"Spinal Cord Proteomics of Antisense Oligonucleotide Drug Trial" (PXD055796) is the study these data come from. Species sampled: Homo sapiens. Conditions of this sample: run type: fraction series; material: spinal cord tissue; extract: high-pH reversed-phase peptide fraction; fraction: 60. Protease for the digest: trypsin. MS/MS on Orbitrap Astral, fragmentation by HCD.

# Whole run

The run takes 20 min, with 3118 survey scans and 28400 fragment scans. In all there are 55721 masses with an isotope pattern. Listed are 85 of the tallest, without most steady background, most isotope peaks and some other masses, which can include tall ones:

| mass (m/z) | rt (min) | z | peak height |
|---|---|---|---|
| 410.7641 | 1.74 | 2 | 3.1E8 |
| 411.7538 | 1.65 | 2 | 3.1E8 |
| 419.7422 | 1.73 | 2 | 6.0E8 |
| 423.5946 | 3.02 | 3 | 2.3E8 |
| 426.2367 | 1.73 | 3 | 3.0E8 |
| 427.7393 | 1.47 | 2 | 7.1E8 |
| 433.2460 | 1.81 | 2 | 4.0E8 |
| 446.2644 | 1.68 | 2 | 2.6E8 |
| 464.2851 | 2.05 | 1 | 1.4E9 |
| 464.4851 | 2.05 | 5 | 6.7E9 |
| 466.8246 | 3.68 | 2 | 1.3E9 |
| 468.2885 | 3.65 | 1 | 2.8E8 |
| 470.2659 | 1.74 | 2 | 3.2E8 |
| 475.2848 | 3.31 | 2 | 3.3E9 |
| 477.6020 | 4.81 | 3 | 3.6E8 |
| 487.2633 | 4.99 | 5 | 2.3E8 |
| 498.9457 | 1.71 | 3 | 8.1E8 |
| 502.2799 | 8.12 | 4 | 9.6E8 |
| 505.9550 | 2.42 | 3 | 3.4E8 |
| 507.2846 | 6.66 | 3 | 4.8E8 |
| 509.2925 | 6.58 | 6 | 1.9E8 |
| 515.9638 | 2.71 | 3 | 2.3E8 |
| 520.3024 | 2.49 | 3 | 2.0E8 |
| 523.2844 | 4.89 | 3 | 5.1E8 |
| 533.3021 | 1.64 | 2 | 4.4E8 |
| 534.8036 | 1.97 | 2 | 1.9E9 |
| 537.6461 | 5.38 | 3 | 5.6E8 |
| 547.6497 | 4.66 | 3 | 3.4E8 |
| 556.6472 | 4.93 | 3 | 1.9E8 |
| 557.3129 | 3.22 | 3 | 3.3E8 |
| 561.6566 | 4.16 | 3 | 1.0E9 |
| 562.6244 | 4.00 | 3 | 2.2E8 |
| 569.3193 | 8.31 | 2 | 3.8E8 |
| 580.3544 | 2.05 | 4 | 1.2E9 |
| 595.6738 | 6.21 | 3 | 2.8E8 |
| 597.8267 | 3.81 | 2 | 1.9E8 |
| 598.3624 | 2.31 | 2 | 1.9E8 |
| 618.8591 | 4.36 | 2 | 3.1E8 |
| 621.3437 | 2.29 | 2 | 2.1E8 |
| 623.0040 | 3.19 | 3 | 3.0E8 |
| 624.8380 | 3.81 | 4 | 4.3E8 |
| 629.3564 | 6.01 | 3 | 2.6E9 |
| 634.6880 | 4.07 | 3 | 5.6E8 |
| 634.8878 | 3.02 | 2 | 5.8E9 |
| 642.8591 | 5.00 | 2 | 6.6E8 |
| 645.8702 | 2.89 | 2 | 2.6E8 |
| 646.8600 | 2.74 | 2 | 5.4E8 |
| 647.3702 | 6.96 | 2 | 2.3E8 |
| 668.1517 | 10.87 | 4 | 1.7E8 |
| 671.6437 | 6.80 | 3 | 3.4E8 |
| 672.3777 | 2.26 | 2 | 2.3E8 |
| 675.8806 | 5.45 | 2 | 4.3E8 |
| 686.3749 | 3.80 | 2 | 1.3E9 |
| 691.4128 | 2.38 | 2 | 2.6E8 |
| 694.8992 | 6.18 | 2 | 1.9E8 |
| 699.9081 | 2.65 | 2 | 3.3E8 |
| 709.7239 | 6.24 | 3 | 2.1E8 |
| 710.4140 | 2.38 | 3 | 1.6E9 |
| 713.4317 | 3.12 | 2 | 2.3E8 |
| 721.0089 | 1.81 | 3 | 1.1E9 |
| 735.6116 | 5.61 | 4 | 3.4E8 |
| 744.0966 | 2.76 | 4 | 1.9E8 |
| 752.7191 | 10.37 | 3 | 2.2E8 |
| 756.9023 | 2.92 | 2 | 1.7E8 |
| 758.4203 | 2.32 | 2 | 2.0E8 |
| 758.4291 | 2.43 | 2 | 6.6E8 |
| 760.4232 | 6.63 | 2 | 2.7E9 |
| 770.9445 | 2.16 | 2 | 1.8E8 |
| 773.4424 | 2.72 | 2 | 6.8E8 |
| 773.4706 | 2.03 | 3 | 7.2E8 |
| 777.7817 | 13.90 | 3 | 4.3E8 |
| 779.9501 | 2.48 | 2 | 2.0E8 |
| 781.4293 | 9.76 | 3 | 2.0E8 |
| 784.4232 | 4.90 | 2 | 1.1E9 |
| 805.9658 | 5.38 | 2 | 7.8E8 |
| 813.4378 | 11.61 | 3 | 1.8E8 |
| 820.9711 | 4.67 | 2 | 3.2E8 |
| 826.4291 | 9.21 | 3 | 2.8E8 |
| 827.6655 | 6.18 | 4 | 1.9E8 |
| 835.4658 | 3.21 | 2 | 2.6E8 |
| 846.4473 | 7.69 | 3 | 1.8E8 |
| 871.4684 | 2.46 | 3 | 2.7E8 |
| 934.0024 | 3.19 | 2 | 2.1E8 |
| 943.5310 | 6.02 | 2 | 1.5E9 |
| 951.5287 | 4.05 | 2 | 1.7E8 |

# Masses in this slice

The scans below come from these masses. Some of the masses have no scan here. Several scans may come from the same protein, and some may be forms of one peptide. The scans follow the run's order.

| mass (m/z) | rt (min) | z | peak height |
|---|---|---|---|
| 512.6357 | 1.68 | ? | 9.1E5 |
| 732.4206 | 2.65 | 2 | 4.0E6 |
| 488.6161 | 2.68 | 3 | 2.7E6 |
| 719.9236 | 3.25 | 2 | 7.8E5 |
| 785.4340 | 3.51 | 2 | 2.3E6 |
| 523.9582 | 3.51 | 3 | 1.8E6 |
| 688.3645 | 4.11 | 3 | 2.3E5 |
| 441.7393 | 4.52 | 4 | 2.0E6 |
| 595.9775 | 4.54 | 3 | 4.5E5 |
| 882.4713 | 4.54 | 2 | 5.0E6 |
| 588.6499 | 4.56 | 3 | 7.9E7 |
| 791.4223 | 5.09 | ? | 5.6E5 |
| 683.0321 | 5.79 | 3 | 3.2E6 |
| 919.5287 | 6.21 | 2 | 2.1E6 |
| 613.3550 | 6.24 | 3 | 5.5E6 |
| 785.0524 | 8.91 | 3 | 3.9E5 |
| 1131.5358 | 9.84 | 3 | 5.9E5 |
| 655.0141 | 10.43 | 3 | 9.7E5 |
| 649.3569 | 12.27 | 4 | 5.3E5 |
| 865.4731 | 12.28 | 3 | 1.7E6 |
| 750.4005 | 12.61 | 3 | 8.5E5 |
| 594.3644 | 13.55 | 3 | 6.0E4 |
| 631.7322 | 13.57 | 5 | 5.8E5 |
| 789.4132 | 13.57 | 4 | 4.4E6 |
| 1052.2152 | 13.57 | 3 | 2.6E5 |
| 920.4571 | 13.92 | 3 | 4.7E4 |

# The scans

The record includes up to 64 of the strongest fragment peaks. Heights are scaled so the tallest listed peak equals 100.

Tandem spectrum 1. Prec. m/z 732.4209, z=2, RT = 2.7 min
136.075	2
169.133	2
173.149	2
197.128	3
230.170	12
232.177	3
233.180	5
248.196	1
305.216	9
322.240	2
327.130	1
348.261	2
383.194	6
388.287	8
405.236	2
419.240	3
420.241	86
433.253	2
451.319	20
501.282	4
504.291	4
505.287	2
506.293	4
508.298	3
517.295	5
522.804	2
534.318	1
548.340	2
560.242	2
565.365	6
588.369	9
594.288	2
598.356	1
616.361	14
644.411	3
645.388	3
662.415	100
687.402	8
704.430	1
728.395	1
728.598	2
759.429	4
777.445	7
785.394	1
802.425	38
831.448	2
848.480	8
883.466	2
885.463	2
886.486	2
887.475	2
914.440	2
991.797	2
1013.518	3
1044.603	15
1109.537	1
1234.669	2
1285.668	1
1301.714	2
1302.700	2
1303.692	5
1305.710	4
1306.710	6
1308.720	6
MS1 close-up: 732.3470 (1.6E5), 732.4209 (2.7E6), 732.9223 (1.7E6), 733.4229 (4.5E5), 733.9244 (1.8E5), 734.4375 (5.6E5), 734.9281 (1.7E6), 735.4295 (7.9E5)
Candidates, best first:
- (+304.21)-DPVADPNK(+304.21) (confidence 0.99)
From: Nicotinamide phosphoribosyltransferase (NAMPT, P43490)
What each peak is: 451.319 = y1+; 565.365 = y2+; 662.415 = y3+; 777.445 = y4+; 848.480 = y5+; 1044.603 = y7+; 522.804 = y7++; 420.241 = b1+; 517.295 = b2+; 616.361 = b3+; 687.402 = b4+; 802.425 = b5+; 1013.518 = b7+; 548.340 = y2-NH3+; 645.388 = y3-NH3+; 759.429 = y4-H2O+; 831.448 = y5-NH3+; 598.356 = b3-H2O+; 588.369 = a3+; 169.133 = PV-CO internal; 197.128 = PV internal; 327.130 = DPN internal; 383.194 = PVAD internal; 594.288 = PVADPN internal; 305.216 = whole tag

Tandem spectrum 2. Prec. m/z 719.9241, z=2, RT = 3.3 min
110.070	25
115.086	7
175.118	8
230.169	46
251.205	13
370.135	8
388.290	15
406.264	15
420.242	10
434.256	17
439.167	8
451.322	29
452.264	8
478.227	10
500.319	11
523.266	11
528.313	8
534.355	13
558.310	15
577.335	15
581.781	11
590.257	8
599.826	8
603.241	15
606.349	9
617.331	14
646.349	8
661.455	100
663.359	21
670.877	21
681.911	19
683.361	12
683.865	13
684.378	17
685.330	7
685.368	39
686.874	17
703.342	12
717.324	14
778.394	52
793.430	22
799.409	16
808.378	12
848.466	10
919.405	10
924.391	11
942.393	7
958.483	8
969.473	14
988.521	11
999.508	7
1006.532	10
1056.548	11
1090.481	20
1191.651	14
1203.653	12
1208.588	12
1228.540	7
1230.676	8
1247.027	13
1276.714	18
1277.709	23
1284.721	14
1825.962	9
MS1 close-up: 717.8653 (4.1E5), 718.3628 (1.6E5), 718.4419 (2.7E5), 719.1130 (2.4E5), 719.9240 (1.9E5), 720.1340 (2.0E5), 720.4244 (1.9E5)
Candidates, best first:
- (+304.21)-ETQDPLK(+304.21) (confidence 0.80)
From: Protein bassoon (BSN, Q9UPA5), if the peptide is right
What each peak is: 451.322 = y1+; 661.455 = y3+; 434.256 = b1+; 663.359 = b3+; 778.394 = b4+; 988.521 = b6+; 406.264 = a1+

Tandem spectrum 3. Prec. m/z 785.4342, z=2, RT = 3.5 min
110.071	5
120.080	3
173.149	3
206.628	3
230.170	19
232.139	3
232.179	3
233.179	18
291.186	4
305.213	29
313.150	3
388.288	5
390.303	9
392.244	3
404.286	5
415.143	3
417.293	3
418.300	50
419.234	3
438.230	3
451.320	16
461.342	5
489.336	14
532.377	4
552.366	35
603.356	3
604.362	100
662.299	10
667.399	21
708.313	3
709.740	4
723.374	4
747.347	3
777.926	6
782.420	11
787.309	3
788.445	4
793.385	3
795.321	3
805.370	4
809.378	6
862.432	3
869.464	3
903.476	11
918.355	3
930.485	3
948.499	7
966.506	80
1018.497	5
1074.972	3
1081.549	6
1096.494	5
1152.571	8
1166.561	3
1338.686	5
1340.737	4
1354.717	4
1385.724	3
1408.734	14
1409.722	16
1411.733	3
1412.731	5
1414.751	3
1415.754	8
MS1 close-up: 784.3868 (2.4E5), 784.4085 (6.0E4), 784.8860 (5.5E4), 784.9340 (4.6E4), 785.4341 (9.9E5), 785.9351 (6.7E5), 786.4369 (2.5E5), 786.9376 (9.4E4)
Candidates, best first:
- (+304.21)-LADPSDDTK(+304.21) (confidence 0.99)
From: Plectin (PLEC, Q15149) (or a close relative)
What each peak is: 451.320 = y1+; 552.366 = y2+; 667.399 = y3+; 782.420 = y4+; 869.464 = y5+; 966.506 = y6+; 1081.549 = y7+; 1152.571 = y8+; 418.300 = b1+; 489.336 = b2+; 604.362 = b3+; 788.445 = b5+; 903.476 = b6+; 1018.497 = b7+; 948.499 = y6-H2O+; 390.303 = a1+; 461.342 = a2+; 415.143 = DPSD internal; 305.213 = whole tag

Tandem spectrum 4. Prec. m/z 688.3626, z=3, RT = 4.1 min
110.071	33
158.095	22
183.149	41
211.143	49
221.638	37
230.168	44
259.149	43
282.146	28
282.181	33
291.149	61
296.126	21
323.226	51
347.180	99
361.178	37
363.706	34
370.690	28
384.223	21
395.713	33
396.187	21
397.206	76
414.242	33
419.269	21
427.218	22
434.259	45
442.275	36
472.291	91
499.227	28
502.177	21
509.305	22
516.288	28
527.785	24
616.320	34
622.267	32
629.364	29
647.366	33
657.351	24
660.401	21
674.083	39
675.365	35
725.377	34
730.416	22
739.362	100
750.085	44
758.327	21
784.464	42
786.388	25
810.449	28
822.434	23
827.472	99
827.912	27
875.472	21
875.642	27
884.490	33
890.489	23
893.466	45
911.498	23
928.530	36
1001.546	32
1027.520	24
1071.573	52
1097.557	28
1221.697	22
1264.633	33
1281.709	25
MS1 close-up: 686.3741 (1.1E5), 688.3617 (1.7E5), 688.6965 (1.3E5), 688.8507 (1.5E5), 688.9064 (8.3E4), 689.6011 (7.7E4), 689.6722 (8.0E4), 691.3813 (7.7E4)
Candidates, best first:
- (+304.21)-EM(+15.99)GTPLADTPTR(+0.98)PVTR (confidence 0.40)
From: Dihydropyrimidinase-related protein 5 (DPYSL5, Q9BPU6), if the peptide is right
What each peak is: 472.291 = y4+; 629.364 = y5+; 730.416 = y6+; 827.472 = y7+; 414.242 = y7++; 928.530 = y8+; 434.259 = b1+; 739.362 = b4+; 158.095 = y1-NH3+; 810.449 = y7-NH3+; 911.498 = y8-NH3+; 1097.557 = y10-NH3+; 675.365 = b4-CH4SO+; 1071.573 = b8-CH4SO+; 282.181 = PLA internal; 397.206 = PLAD internal

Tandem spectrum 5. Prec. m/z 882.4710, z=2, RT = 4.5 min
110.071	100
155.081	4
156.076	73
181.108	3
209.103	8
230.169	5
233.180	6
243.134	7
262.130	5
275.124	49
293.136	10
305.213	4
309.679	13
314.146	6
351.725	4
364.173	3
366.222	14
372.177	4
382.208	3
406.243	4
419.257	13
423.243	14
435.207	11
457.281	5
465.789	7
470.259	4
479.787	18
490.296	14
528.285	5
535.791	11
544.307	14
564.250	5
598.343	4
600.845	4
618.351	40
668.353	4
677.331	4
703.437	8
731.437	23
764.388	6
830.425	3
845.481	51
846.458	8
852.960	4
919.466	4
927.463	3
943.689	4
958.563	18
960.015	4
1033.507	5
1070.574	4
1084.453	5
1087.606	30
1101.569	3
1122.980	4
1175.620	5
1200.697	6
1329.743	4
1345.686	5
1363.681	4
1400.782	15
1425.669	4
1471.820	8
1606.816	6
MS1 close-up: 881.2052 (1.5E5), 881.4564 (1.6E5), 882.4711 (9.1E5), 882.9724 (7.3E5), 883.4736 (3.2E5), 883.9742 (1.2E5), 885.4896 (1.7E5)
Candidates, best first:
- (+304.21)-NAQLNIELEAAHH (confidence 0.99)
From: Nicotinamide phosphoribosyltransferase (NAMPT, P43490)
What each peak is: 156.076 = y1+; 293.136 = y2+; 364.173 = y3+; 435.207 = y4+; 564.250 = y5+; 677.331 = y6+; 919.466 = y8+; 1033.507 = y9+; 1345.686 = y12+; 419.257 = b1+; 490.296 = b2+; 618.351 = b3+; 731.437 = b4+; 845.481 = b5+; 958.563 = b6+; 1087.606 = b7+; 1200.697 = b8+; 1329.743 = b9+; 1400.782 = b10+; 1471.820 = b11+; 275.124 = y2-H2O+; 1070.574 = b7-NH3+; 181.108 = AH-CO internal; 209.103 = AH internal; 243.134 = IE internal; 372.177 = ELE internal; 470.259 = LNIE internal; 110.071 = immonium H; 305.213 = whole tag

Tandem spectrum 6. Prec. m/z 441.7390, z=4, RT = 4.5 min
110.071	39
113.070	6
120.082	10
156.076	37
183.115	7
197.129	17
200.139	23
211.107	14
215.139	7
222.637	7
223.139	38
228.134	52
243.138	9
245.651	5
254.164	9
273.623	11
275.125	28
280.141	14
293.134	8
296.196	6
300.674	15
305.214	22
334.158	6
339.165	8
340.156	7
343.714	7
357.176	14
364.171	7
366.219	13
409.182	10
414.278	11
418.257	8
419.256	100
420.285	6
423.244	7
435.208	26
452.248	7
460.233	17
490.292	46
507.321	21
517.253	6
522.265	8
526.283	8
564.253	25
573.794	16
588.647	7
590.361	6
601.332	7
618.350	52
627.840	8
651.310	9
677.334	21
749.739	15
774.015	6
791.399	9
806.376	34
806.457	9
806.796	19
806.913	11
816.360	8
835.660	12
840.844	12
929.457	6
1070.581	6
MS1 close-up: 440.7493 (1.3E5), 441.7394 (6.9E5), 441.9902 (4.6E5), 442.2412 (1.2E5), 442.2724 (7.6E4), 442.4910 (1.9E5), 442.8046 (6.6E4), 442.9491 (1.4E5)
The same neutral mass as scan 5, at another charge and at about the same time. Recurring here: that scan's b2+, b3+, y1+, y2+, y3+, y4+, y5+ and y6+.
Candidates, best first:
- (+304.21)-NAQLNIELEAAHH (confidence 0.99)
From: Nicotinamide phosphoribosyltransferase (NAMPT, P43490)
What each peak is: 156.076 = y1+; 293.134 = y2+; 364.171 = y3+; 435.208 = y4+; 564.253 = y5+; 677.334 = y6+; 806.376 = y7+; 460.233 = y8++; 517.253 = y9++; 573.794 = y10++; 419.256 = b1+; 490.292 = b2+; 618.350 = b3+; 275.125 = y2-H2O+; 273.623 = y5-H2O++; 1070.581 = b7-NH3+; 590.361 = a3+; 588.647 = precursor+++; 200.139 = LN-CO internal; 228.134 = LN internal; 280.141 = AAH internal; 339.165 = NIE-H2O internal; 357.176 = NIE internal; 409.182 = EAAH internal; 110.071 = immonium H; 305.214 = whole tag

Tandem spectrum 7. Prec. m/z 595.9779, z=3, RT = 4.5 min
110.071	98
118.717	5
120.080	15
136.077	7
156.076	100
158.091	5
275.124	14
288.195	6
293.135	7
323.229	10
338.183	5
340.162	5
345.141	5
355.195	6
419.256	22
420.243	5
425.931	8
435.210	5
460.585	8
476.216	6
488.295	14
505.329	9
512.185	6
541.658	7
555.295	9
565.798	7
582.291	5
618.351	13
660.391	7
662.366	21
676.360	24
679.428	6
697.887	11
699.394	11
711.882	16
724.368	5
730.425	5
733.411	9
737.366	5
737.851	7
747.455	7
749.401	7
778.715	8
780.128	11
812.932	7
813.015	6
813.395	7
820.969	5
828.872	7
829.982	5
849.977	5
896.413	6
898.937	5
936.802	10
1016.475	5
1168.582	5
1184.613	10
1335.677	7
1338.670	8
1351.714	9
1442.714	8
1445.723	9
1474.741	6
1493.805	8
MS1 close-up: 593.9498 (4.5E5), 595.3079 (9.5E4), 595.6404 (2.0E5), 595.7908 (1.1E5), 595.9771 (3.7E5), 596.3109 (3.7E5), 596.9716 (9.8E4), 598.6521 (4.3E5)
Candidates, best first:
- (+304.21)-NAQLNIELEAAHH + a sodium ion in place of a proton (+21.982 Da) (site open) (confidence 0.40)
From: Nicotinamide phosphoribosyltransferase (NAMPT, P43490), if the peptide is right
What each peak is: 156.076 = y1+; 293.135 = y2+; 435.210 = y4+; 1168.582 = y10+; 419.256 = b1+; 618.351 = b3+; 1351.714 = b9+; 1493.805 = b11+; 275.124 = y2-H2O+; 110.071 = immonium H

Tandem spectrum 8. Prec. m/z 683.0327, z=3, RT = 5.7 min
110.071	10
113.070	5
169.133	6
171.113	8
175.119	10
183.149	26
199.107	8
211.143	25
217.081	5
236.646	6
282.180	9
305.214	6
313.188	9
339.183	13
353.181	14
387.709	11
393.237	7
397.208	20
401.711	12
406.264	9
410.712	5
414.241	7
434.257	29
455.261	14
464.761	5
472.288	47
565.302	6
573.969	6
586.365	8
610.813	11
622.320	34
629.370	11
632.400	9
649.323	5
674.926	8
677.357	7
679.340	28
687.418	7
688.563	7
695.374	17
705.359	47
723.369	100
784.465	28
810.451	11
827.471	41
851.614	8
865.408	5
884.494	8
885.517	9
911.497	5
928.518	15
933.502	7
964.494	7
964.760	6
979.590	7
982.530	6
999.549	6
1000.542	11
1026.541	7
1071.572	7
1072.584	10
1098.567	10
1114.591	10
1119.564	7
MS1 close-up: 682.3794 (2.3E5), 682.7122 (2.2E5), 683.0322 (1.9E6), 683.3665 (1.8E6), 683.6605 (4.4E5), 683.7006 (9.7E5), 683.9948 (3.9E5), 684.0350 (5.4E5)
Candidates, best first:
- (+304.21)-EMGTPLADTPTR(+0.98)PVTR (confidence 0.90)
From: Dihydropyrimidinase-related protein 5 (DPYSL5, Q9BPU6)
What each peak is: 175.119 = y1+; 472.288 = y4+; 236.646 = y4++; 629.370 = y5+; 827.471 = y7+; 414.241 = y7++; 928.518 = y8+; 464.761 = y8++; 1114.591 = y10+; 434.257 = b1+; 565.302 = b2+; 622.320 = b3+; 723.369 = b4+; 933.502 = b6+; 1119.564 = b8+; 455.261 = y4-NH3+; 810.451 = y7-NH3+; 911.497 = y8-NH3+; 705.359 = b4-H2O+; 406.264 = a1+; 695.374 = a4+; 677.357 = precursor-NH3+++; 171.113 = TP-CO internal; 183.149 = PL-CO internal; 199.107 = TP internal; 211.143 = PL internal; 217.081 = DT internal; 282.180 = PLA internal; 397.208 = PLAD internal; 305.214 = whole tag

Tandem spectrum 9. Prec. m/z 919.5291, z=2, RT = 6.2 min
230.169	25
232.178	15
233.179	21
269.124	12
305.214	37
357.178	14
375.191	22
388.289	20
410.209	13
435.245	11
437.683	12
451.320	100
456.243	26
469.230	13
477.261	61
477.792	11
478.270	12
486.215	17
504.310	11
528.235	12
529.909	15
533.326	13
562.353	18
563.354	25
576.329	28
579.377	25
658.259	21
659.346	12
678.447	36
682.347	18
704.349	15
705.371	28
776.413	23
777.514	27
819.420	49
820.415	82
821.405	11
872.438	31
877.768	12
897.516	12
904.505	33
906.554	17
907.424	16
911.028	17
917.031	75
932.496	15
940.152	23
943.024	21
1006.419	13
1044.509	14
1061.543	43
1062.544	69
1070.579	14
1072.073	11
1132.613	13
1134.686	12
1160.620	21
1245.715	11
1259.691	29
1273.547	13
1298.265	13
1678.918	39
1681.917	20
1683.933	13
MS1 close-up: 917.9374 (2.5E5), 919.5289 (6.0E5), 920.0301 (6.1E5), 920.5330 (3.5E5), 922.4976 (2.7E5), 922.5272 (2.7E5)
Candidates, best first:
- (+304.21)-GDVENIEVVQK(+304.21) (confidence 0.99)
From: Leucine-rich PPR motif-containing protein, mitochondrial (LRPPRC, P42704)
What each peak is: 451.320 = y1+; 579.377 = y2+; 678.447 = y3+; 777.514 = y4+; 906.554 = y5+; 477.261 = b2+; 576.329 = b3+; 705.371 = b4+; 819.420 = b5+; 932.496 = b6+; 1061.543 = b7+; 1160.620 = b8+; 1259.691 = b9+; 562.353 = y2-NH3+; 1245.715 = y8-NH3+; 1044.509 = b7-NH3+; 904.505 = a6+; 1132.613 = a8+; 911.028 = precursor-NH3++; 357.178 = ENI internal; 456.243 = VENI internal; 486.215 = ENIE internal; 305.214 = whole tag

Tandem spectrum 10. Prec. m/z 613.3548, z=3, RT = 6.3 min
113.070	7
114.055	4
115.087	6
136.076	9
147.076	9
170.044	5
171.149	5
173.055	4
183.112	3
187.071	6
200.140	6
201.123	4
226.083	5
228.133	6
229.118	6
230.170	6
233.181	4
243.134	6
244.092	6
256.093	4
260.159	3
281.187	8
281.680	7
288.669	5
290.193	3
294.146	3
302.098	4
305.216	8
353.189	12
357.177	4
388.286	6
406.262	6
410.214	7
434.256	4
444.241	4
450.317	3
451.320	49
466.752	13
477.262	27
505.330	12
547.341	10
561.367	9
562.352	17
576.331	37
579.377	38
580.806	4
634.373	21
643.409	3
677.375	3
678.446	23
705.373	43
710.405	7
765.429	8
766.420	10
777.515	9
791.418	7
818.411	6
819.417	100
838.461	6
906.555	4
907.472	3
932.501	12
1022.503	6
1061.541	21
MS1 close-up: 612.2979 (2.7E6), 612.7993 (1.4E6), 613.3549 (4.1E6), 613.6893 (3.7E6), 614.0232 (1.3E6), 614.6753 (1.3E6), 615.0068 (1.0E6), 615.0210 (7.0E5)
The same neutral mass as scan 9, in a different charge state and at about the same time. Shared peaks include that scan's b5+, b6+, b7+, y1+, y2+, y3+, y4+ and y5+.
Candidates, best first:
- (+304.21)-GDVENIEVVQK(+304.21) (confidence 0.99)
From: Leucine-rich PPR motif-containing protein, mitochondrial (LRPPRC, P42704)
What each peak is: 451.320 = y1+; 579.377 = y2+; 290.193 = y2++; 678.446 = y3+; 777.515 = y4+; 906.555 = y5+; 477.262 = b2+; 576.331 = b3+; 705.373 = b4+; 819.417 = b5+; 932.501 = b6+; 1061.541 = b7+; 561.367 = y2-H2O+; 562.352 = y2-NH3+; 281.680 = y2-NH3++; 677.375 = a4+; 791.418 = a5+; 200.140 = NI-CO internal; 201.123 = VE-CO internal; 226.083 = EN-H2O internal; 228.133 = NI internal; 229.118 = VE internal; 243.134 = IE internal; 244.092 = EN internal; 357.177 = ENI internal; 305.216 = whole tag

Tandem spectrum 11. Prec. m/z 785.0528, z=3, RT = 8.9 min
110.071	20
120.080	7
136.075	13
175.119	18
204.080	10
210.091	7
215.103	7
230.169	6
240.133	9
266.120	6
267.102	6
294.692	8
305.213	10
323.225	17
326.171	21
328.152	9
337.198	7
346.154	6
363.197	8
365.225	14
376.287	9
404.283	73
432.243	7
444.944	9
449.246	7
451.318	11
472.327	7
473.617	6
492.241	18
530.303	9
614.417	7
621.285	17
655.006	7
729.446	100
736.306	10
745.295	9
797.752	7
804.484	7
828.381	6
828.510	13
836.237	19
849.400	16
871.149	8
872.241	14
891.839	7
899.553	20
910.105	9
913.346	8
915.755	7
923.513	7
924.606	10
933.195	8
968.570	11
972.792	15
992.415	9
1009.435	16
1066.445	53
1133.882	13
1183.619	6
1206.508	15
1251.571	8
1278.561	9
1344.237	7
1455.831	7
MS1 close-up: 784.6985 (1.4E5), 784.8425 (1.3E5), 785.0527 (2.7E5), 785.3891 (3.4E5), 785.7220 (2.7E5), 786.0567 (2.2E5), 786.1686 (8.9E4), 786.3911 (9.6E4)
Candidates, best first:
- (+304.21)-VPLDVAC(+57.02)ARGC(+57.02)LDEETSR at M+1 (confidence 0.90)
From: Plectin (PLEC, Q15149)
What each peak is: 175.119 = y1+; 363.197 = y3+; 492.241 = y4+; 621.285 = y5+; 736.306 = y6+; 849.400 = y7+; 1009.435 = y8+; 1066.445 = y9+; 404.283 = b1+; 614.417 = b3+; 729.446 = b4+; 828.510 = b5+; 899.553 = b6+; 376.287 = a1+; 215.103 = DV internal; 326.171 = PLD internal; 305.213 = whole tag

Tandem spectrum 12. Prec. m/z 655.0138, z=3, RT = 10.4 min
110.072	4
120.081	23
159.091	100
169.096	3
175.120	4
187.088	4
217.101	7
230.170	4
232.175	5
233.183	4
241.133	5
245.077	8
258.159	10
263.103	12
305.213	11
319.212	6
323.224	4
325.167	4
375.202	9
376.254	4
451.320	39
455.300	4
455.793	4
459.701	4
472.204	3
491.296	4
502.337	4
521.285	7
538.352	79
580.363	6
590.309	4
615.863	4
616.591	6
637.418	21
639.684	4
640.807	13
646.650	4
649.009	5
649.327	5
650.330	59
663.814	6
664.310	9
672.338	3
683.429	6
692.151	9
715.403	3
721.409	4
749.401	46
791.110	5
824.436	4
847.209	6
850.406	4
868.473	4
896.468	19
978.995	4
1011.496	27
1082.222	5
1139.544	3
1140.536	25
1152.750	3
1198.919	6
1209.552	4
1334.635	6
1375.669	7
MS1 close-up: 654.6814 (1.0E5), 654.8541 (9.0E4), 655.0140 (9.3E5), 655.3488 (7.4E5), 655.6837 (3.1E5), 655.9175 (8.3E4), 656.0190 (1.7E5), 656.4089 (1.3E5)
Candidates, best first:
- (+304.21)-SEEVFDEWVSK(+304.21) (confidence 0.99)
From: Oxysterol-binding protein-related protein 3 (OSBPL3, Q9H4L5)
What each peak is: 451.320 = y1+; 538.352 = y2+; 637.418 = y3+; 319.212 = y3++; 521.285 = b2+; 650.330 = b3+; 749.401 = b4+; 896.468 = b5+; 1011.496 = b6+; 1140.536 = b7+; 721.409 = a4+; 868.473 = a5+; 649.009 = precursor-H2O+++; 245.077 = DE internal; 263.103 = FD internal; 120.081 = immonium F; 159.091 = immonium W; 305.213 = whole tag

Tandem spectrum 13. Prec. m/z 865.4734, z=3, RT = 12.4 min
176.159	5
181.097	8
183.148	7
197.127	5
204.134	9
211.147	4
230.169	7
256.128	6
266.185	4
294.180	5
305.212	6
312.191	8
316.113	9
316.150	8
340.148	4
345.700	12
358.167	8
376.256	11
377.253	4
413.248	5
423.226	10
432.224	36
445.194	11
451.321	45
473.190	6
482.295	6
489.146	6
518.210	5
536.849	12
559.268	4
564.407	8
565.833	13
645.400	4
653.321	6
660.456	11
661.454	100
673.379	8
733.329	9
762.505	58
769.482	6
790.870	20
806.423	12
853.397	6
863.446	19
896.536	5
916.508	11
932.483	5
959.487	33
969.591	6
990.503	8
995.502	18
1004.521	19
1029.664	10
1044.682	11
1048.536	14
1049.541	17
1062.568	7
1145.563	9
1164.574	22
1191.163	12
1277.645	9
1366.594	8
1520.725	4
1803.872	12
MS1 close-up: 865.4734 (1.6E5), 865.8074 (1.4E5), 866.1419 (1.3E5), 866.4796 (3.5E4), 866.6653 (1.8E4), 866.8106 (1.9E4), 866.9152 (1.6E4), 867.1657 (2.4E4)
Candidates, best first:
- (+304.21)-ALSDDGVSDLEDPTLTPLK(+304.21) (confidence 0.99)
From: Gasdermin-E (GSDME, O60443)
What each peak is: 451.321 = y1+; 564.407 = y2+; 661.454 = y3+; 762.505 = y4+; 376.256 = b1+; 806.423 = b5+; 863.446 = b6+; 1049.541 = b8+; 1164.574 = b9+; 1277.645 = b10+; 673.379 = b4-H2O+; 294.180 = PTL-H2O internal; 312.191 = PTL internal; 316.150 = LSD internal; 445.194 = SDLE internal; 473.190 = DLED internal; 305.212 = whole tag

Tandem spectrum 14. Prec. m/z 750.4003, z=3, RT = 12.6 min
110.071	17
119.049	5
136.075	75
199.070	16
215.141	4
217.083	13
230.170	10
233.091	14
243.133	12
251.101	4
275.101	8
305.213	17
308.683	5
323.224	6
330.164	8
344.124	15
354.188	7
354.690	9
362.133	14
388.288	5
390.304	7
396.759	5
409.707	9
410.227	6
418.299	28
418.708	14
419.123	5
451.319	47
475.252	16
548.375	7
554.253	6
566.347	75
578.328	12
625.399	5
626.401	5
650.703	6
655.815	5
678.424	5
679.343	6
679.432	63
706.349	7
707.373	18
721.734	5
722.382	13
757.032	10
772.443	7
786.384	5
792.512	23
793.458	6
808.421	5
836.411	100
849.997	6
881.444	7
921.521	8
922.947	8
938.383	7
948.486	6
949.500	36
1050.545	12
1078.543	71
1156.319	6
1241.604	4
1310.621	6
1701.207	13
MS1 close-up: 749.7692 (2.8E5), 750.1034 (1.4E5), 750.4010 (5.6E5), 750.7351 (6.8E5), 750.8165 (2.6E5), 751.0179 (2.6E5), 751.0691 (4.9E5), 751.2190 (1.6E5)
Candidates, best first:
- (+304.21)-LC(+57.02)EELEYSELLDK(+304.21) (confidence 0.99)
From: Oxysterol-binding protein-related protein 3 (OSBPL3, Q9H4L5)
What each peak is: 451.319 = y1+; 566.347 = y2+; 679.432 = y3+; 792.512 = y4+; 396.759 = y4++; 418.299 = b1+; 578.328 = b2+; 707.373 = b3+; 836.411 = b4+; 949.500 = b5+; 1078.543 = b6+; 1241.604 = b7+; 1310.621 = b8-H2O+; 390.304 = a1+; 808.421 = a4+; 1050.545 = a6+; 199.070 = SE-H2O internal; 215.141 = EL-CO internal; 217.083 = SE internal; 233.091 = YS-H2O internal; 243.133 = EL internal; 251.101 = YS internal; 330.164 = SEL internal; 419.123 = C(+57.02)EE internal; 136.075 = immonium Y; 305.213 = whole tag

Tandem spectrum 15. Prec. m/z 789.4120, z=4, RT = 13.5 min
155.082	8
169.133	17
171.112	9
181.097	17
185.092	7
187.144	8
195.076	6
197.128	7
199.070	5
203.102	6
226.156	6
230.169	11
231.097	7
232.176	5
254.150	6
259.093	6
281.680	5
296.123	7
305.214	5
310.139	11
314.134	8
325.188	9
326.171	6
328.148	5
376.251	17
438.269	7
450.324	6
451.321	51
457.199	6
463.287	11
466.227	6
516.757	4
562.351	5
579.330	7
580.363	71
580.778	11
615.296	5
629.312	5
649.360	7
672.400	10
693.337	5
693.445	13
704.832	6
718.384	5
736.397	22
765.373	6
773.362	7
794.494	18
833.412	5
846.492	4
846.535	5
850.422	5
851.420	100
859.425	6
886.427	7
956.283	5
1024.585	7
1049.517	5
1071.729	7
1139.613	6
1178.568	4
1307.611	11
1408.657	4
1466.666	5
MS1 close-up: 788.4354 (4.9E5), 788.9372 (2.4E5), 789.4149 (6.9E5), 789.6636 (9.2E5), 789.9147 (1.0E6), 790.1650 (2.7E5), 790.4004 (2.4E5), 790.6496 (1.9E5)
Candidates, best first:
- (+304.21)-ASWSDPTEETGPVAGILDTETLEK(+304.21) (confidence 0.99)
From: Plectin (PLEC, Q15149)
What each peak is: 451.321 = y1+; 580.363 = y2+; 693.445 = y3+; 794.494 = y4+; 1024.585 = y6+; 1139.613 = y7+; 376.251 = b1+; 463.287 = b2+; 649.360 = b3+; 736.397 = b4+; 851.420 = b5+; 1049.517 = b7+; 1178.568 = b8+; 1307.611 = b9+; 1408.657 = b10+; 562.351 = y2-H2O+; 281.680 = y2-H2O++; 718.384 = b4-H2O+; 833.412 = b5-H2O+; 155.082 = GP internal; 169.133 = PV-CO internal; 171.112 = VA internal; 197.128 = PV internal; 203.102 = TE-CO internal; 231.097 = TE internal; 254.150 = GPV internal; 259.093 = EE internal; 296.123 = DPT-H2O internal; 310.139 = PTE-H2O internal; 314.134 = DPT internal; 325.188 = GPVA internal; 328.148 = PTE internal; 438.269 = PVAGI internal; 305.214 = whole tag

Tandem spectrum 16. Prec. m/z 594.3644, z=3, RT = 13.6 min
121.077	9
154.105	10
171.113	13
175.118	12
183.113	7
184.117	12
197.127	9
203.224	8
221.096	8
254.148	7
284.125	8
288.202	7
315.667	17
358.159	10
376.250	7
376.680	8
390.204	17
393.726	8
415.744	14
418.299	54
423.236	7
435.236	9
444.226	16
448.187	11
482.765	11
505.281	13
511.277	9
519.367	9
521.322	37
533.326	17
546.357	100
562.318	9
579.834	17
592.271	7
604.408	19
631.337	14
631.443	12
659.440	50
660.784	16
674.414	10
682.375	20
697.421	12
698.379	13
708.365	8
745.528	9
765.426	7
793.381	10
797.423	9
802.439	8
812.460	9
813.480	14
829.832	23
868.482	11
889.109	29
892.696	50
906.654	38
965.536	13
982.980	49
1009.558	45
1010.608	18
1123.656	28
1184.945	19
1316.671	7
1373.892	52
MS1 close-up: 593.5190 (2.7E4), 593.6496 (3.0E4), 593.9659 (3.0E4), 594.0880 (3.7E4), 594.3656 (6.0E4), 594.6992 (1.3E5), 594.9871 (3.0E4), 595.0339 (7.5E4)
Candidates, best first:
- (+304.21)-LQIIPTLC(+57.02)HLLR (confidence 0.99)
From: Gasdermin-E (GSDME, O60443)
What each peak is: 175.118 = y1+; 288.202 = y2+; 698.379 = y5+; 1009.558 = y8+; 505.281 = y8++; 418.299 = b1+; 546.357 = b2+; 659.440 = b3+; 521.322 = y4-NH3+; 631.443 = a3+

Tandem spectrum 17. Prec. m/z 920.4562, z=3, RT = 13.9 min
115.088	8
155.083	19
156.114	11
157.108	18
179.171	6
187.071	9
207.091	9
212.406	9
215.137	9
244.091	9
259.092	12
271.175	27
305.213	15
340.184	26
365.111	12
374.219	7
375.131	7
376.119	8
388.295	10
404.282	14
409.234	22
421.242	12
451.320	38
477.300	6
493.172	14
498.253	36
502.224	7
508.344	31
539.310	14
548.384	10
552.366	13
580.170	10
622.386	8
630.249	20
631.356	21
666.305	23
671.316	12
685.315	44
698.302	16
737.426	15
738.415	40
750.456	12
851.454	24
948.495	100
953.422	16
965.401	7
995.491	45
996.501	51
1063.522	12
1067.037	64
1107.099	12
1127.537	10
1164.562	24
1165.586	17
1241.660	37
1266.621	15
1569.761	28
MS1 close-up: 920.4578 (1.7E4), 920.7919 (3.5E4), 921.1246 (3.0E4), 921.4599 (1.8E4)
Candidates, best first:
- (+304.21)-GLFDEEMNEILTDPS(-18.01)DDTK(+304.21) (confidence 0.45)
- (+304.21)-GLFDEEMNEILTDPSD(-18.01)DTK(+304.21) (confidence 0.25)
- (+304.21)-GLFDEEMNEILTDPSDD(-18.01)TK(+304.21) (confidence 0.20)
Localization is not certain.
From: Plectin (PLEC, Q15149)
What each peak is for the leading candidate: 451.320 = y1+; 552.366 = y2+; 851.454 = y5+; 948.495 = y6+; 1063.522 = y7+; 1164.562 = y8+; 622.386 = b3+; 995.491 = b6+; 375.131 = EMN internal; 305.213 = whole tag; 996.501 = b6+ 13C

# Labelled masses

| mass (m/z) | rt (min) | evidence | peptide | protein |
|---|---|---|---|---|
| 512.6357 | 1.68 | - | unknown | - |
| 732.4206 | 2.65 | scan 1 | (+304.21)-DPVADPNK(+304.21) | NAMPT |
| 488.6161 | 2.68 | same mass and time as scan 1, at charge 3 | (+304.21)-DPVADPNK(+304.21) | NAMPT |
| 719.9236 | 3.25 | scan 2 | (+304.21)-ETQDPLK(+304.21) (uncertain) | BSN, if the peptide is right |
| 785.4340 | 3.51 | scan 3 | (+304.21)-LADPSDDTK(+304.21) | PLEC (or a close relative) |
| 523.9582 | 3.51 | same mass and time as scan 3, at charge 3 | (+304.21)-LADPSDDTK(+304.21) | PLEC (or a close relative) |
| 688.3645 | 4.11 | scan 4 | (+304.21)-EM(+15.99)GTPLADTPTR(+0.98)PVTR (only a guess) | DPYSL5, if the peptide is right |
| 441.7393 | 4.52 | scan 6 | (+304.21)-NAQLNIELEAAHH | NAMPT |
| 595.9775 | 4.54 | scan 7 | (+304.21)-NAQLNIELEAAHH with a sodium ion in place of a proton (+21.982 Da); the site is not settled (only a guess) | NAMPT, if the peptide is right |
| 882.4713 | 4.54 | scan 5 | (+304.21)-NAQLNIELEAAHH | NAMPT |
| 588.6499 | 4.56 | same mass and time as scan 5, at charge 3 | (+304.21)-NAQLNIELEAAHH | NAMPT |
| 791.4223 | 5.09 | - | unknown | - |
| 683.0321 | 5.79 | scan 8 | (+304.21)-EMGTPLADTPTR(+0.98)PVTR | DPYSL5 |
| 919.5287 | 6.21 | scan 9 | (+304.21)-GDVENIEVVQK(+304.21) | LRPPRC |
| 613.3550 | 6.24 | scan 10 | (+304.21)-GDVENIEVVQK(+304.21) | LRPPRC |
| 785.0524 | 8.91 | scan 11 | (+304.21)-VPLDVAC(+57.02)ARGC(+57.02)LDEETSR at M+1 | PLEC |
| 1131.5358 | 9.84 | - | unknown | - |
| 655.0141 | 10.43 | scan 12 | (+304.21)-SEEVFDEWVSK(+304.21) | OSBPL3 |
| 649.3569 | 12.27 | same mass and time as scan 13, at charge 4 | (+304.21)-ALSDDGVSDLEDPTLTPLK(+304.21) | GSDME |
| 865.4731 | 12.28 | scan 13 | (+304.21)-ALSDDGVSDLEDPTLTPLK(+304.21) | GSDME |
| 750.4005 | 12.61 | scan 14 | (+304.21)-LC(+57.02)EELEYSELLDK(+304.21) | OSBPL3 |
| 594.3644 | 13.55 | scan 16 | (+304.21)-LQIIPTLC(+57.02)HLLR | GSDME |
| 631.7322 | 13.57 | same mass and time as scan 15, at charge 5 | (+304.21)-ASWSDPTEETGPVAGILDTETLEK(+304.21) | PLEC |
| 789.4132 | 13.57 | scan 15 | (+304.21)-ASWSDPTEETGPVAGILDTETLEK(+304.21) | PLEC |
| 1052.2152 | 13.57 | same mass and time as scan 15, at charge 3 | (+304.21)-ASWSDPTEETGPVAGILDTETLEK(+304.21) | PLEC |
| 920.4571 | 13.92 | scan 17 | (+304.21)-GLFDEEMNEILTDPS(-18.01)DDTK(+304.21) (site uncertain) | PLEC |

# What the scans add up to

- Scans 1, 5 and 6: 2 peptides of Nicotinamide phosphoribosyltransferase (NAMPT, P43490). These scans cover residues 416-423 and 479-491 of its 491 residues. Scan 7 may belong here too.
- Scans 3, 11, 15 and 17: 4 peptides of Plectin (PLEC, Q15149). These scans cover residues 2980-2988, 3289-3306, 4207-4225 and 4405-4428 of its 4684 residues. 1 of the peptides could also come from a close relative.
- Scans 12 and 14: 2 peptides of Oxysterol-binding protein-related protein 3 (OSBPL3, Q9H4L5). These scans cover residues 130-140 and 559-571 of its 887 residues.
- Scans 13 and 16: 2 peptides of Gasdermin-E (GSDME, O60443). These scans cover residues 410-440 of its 496 residues.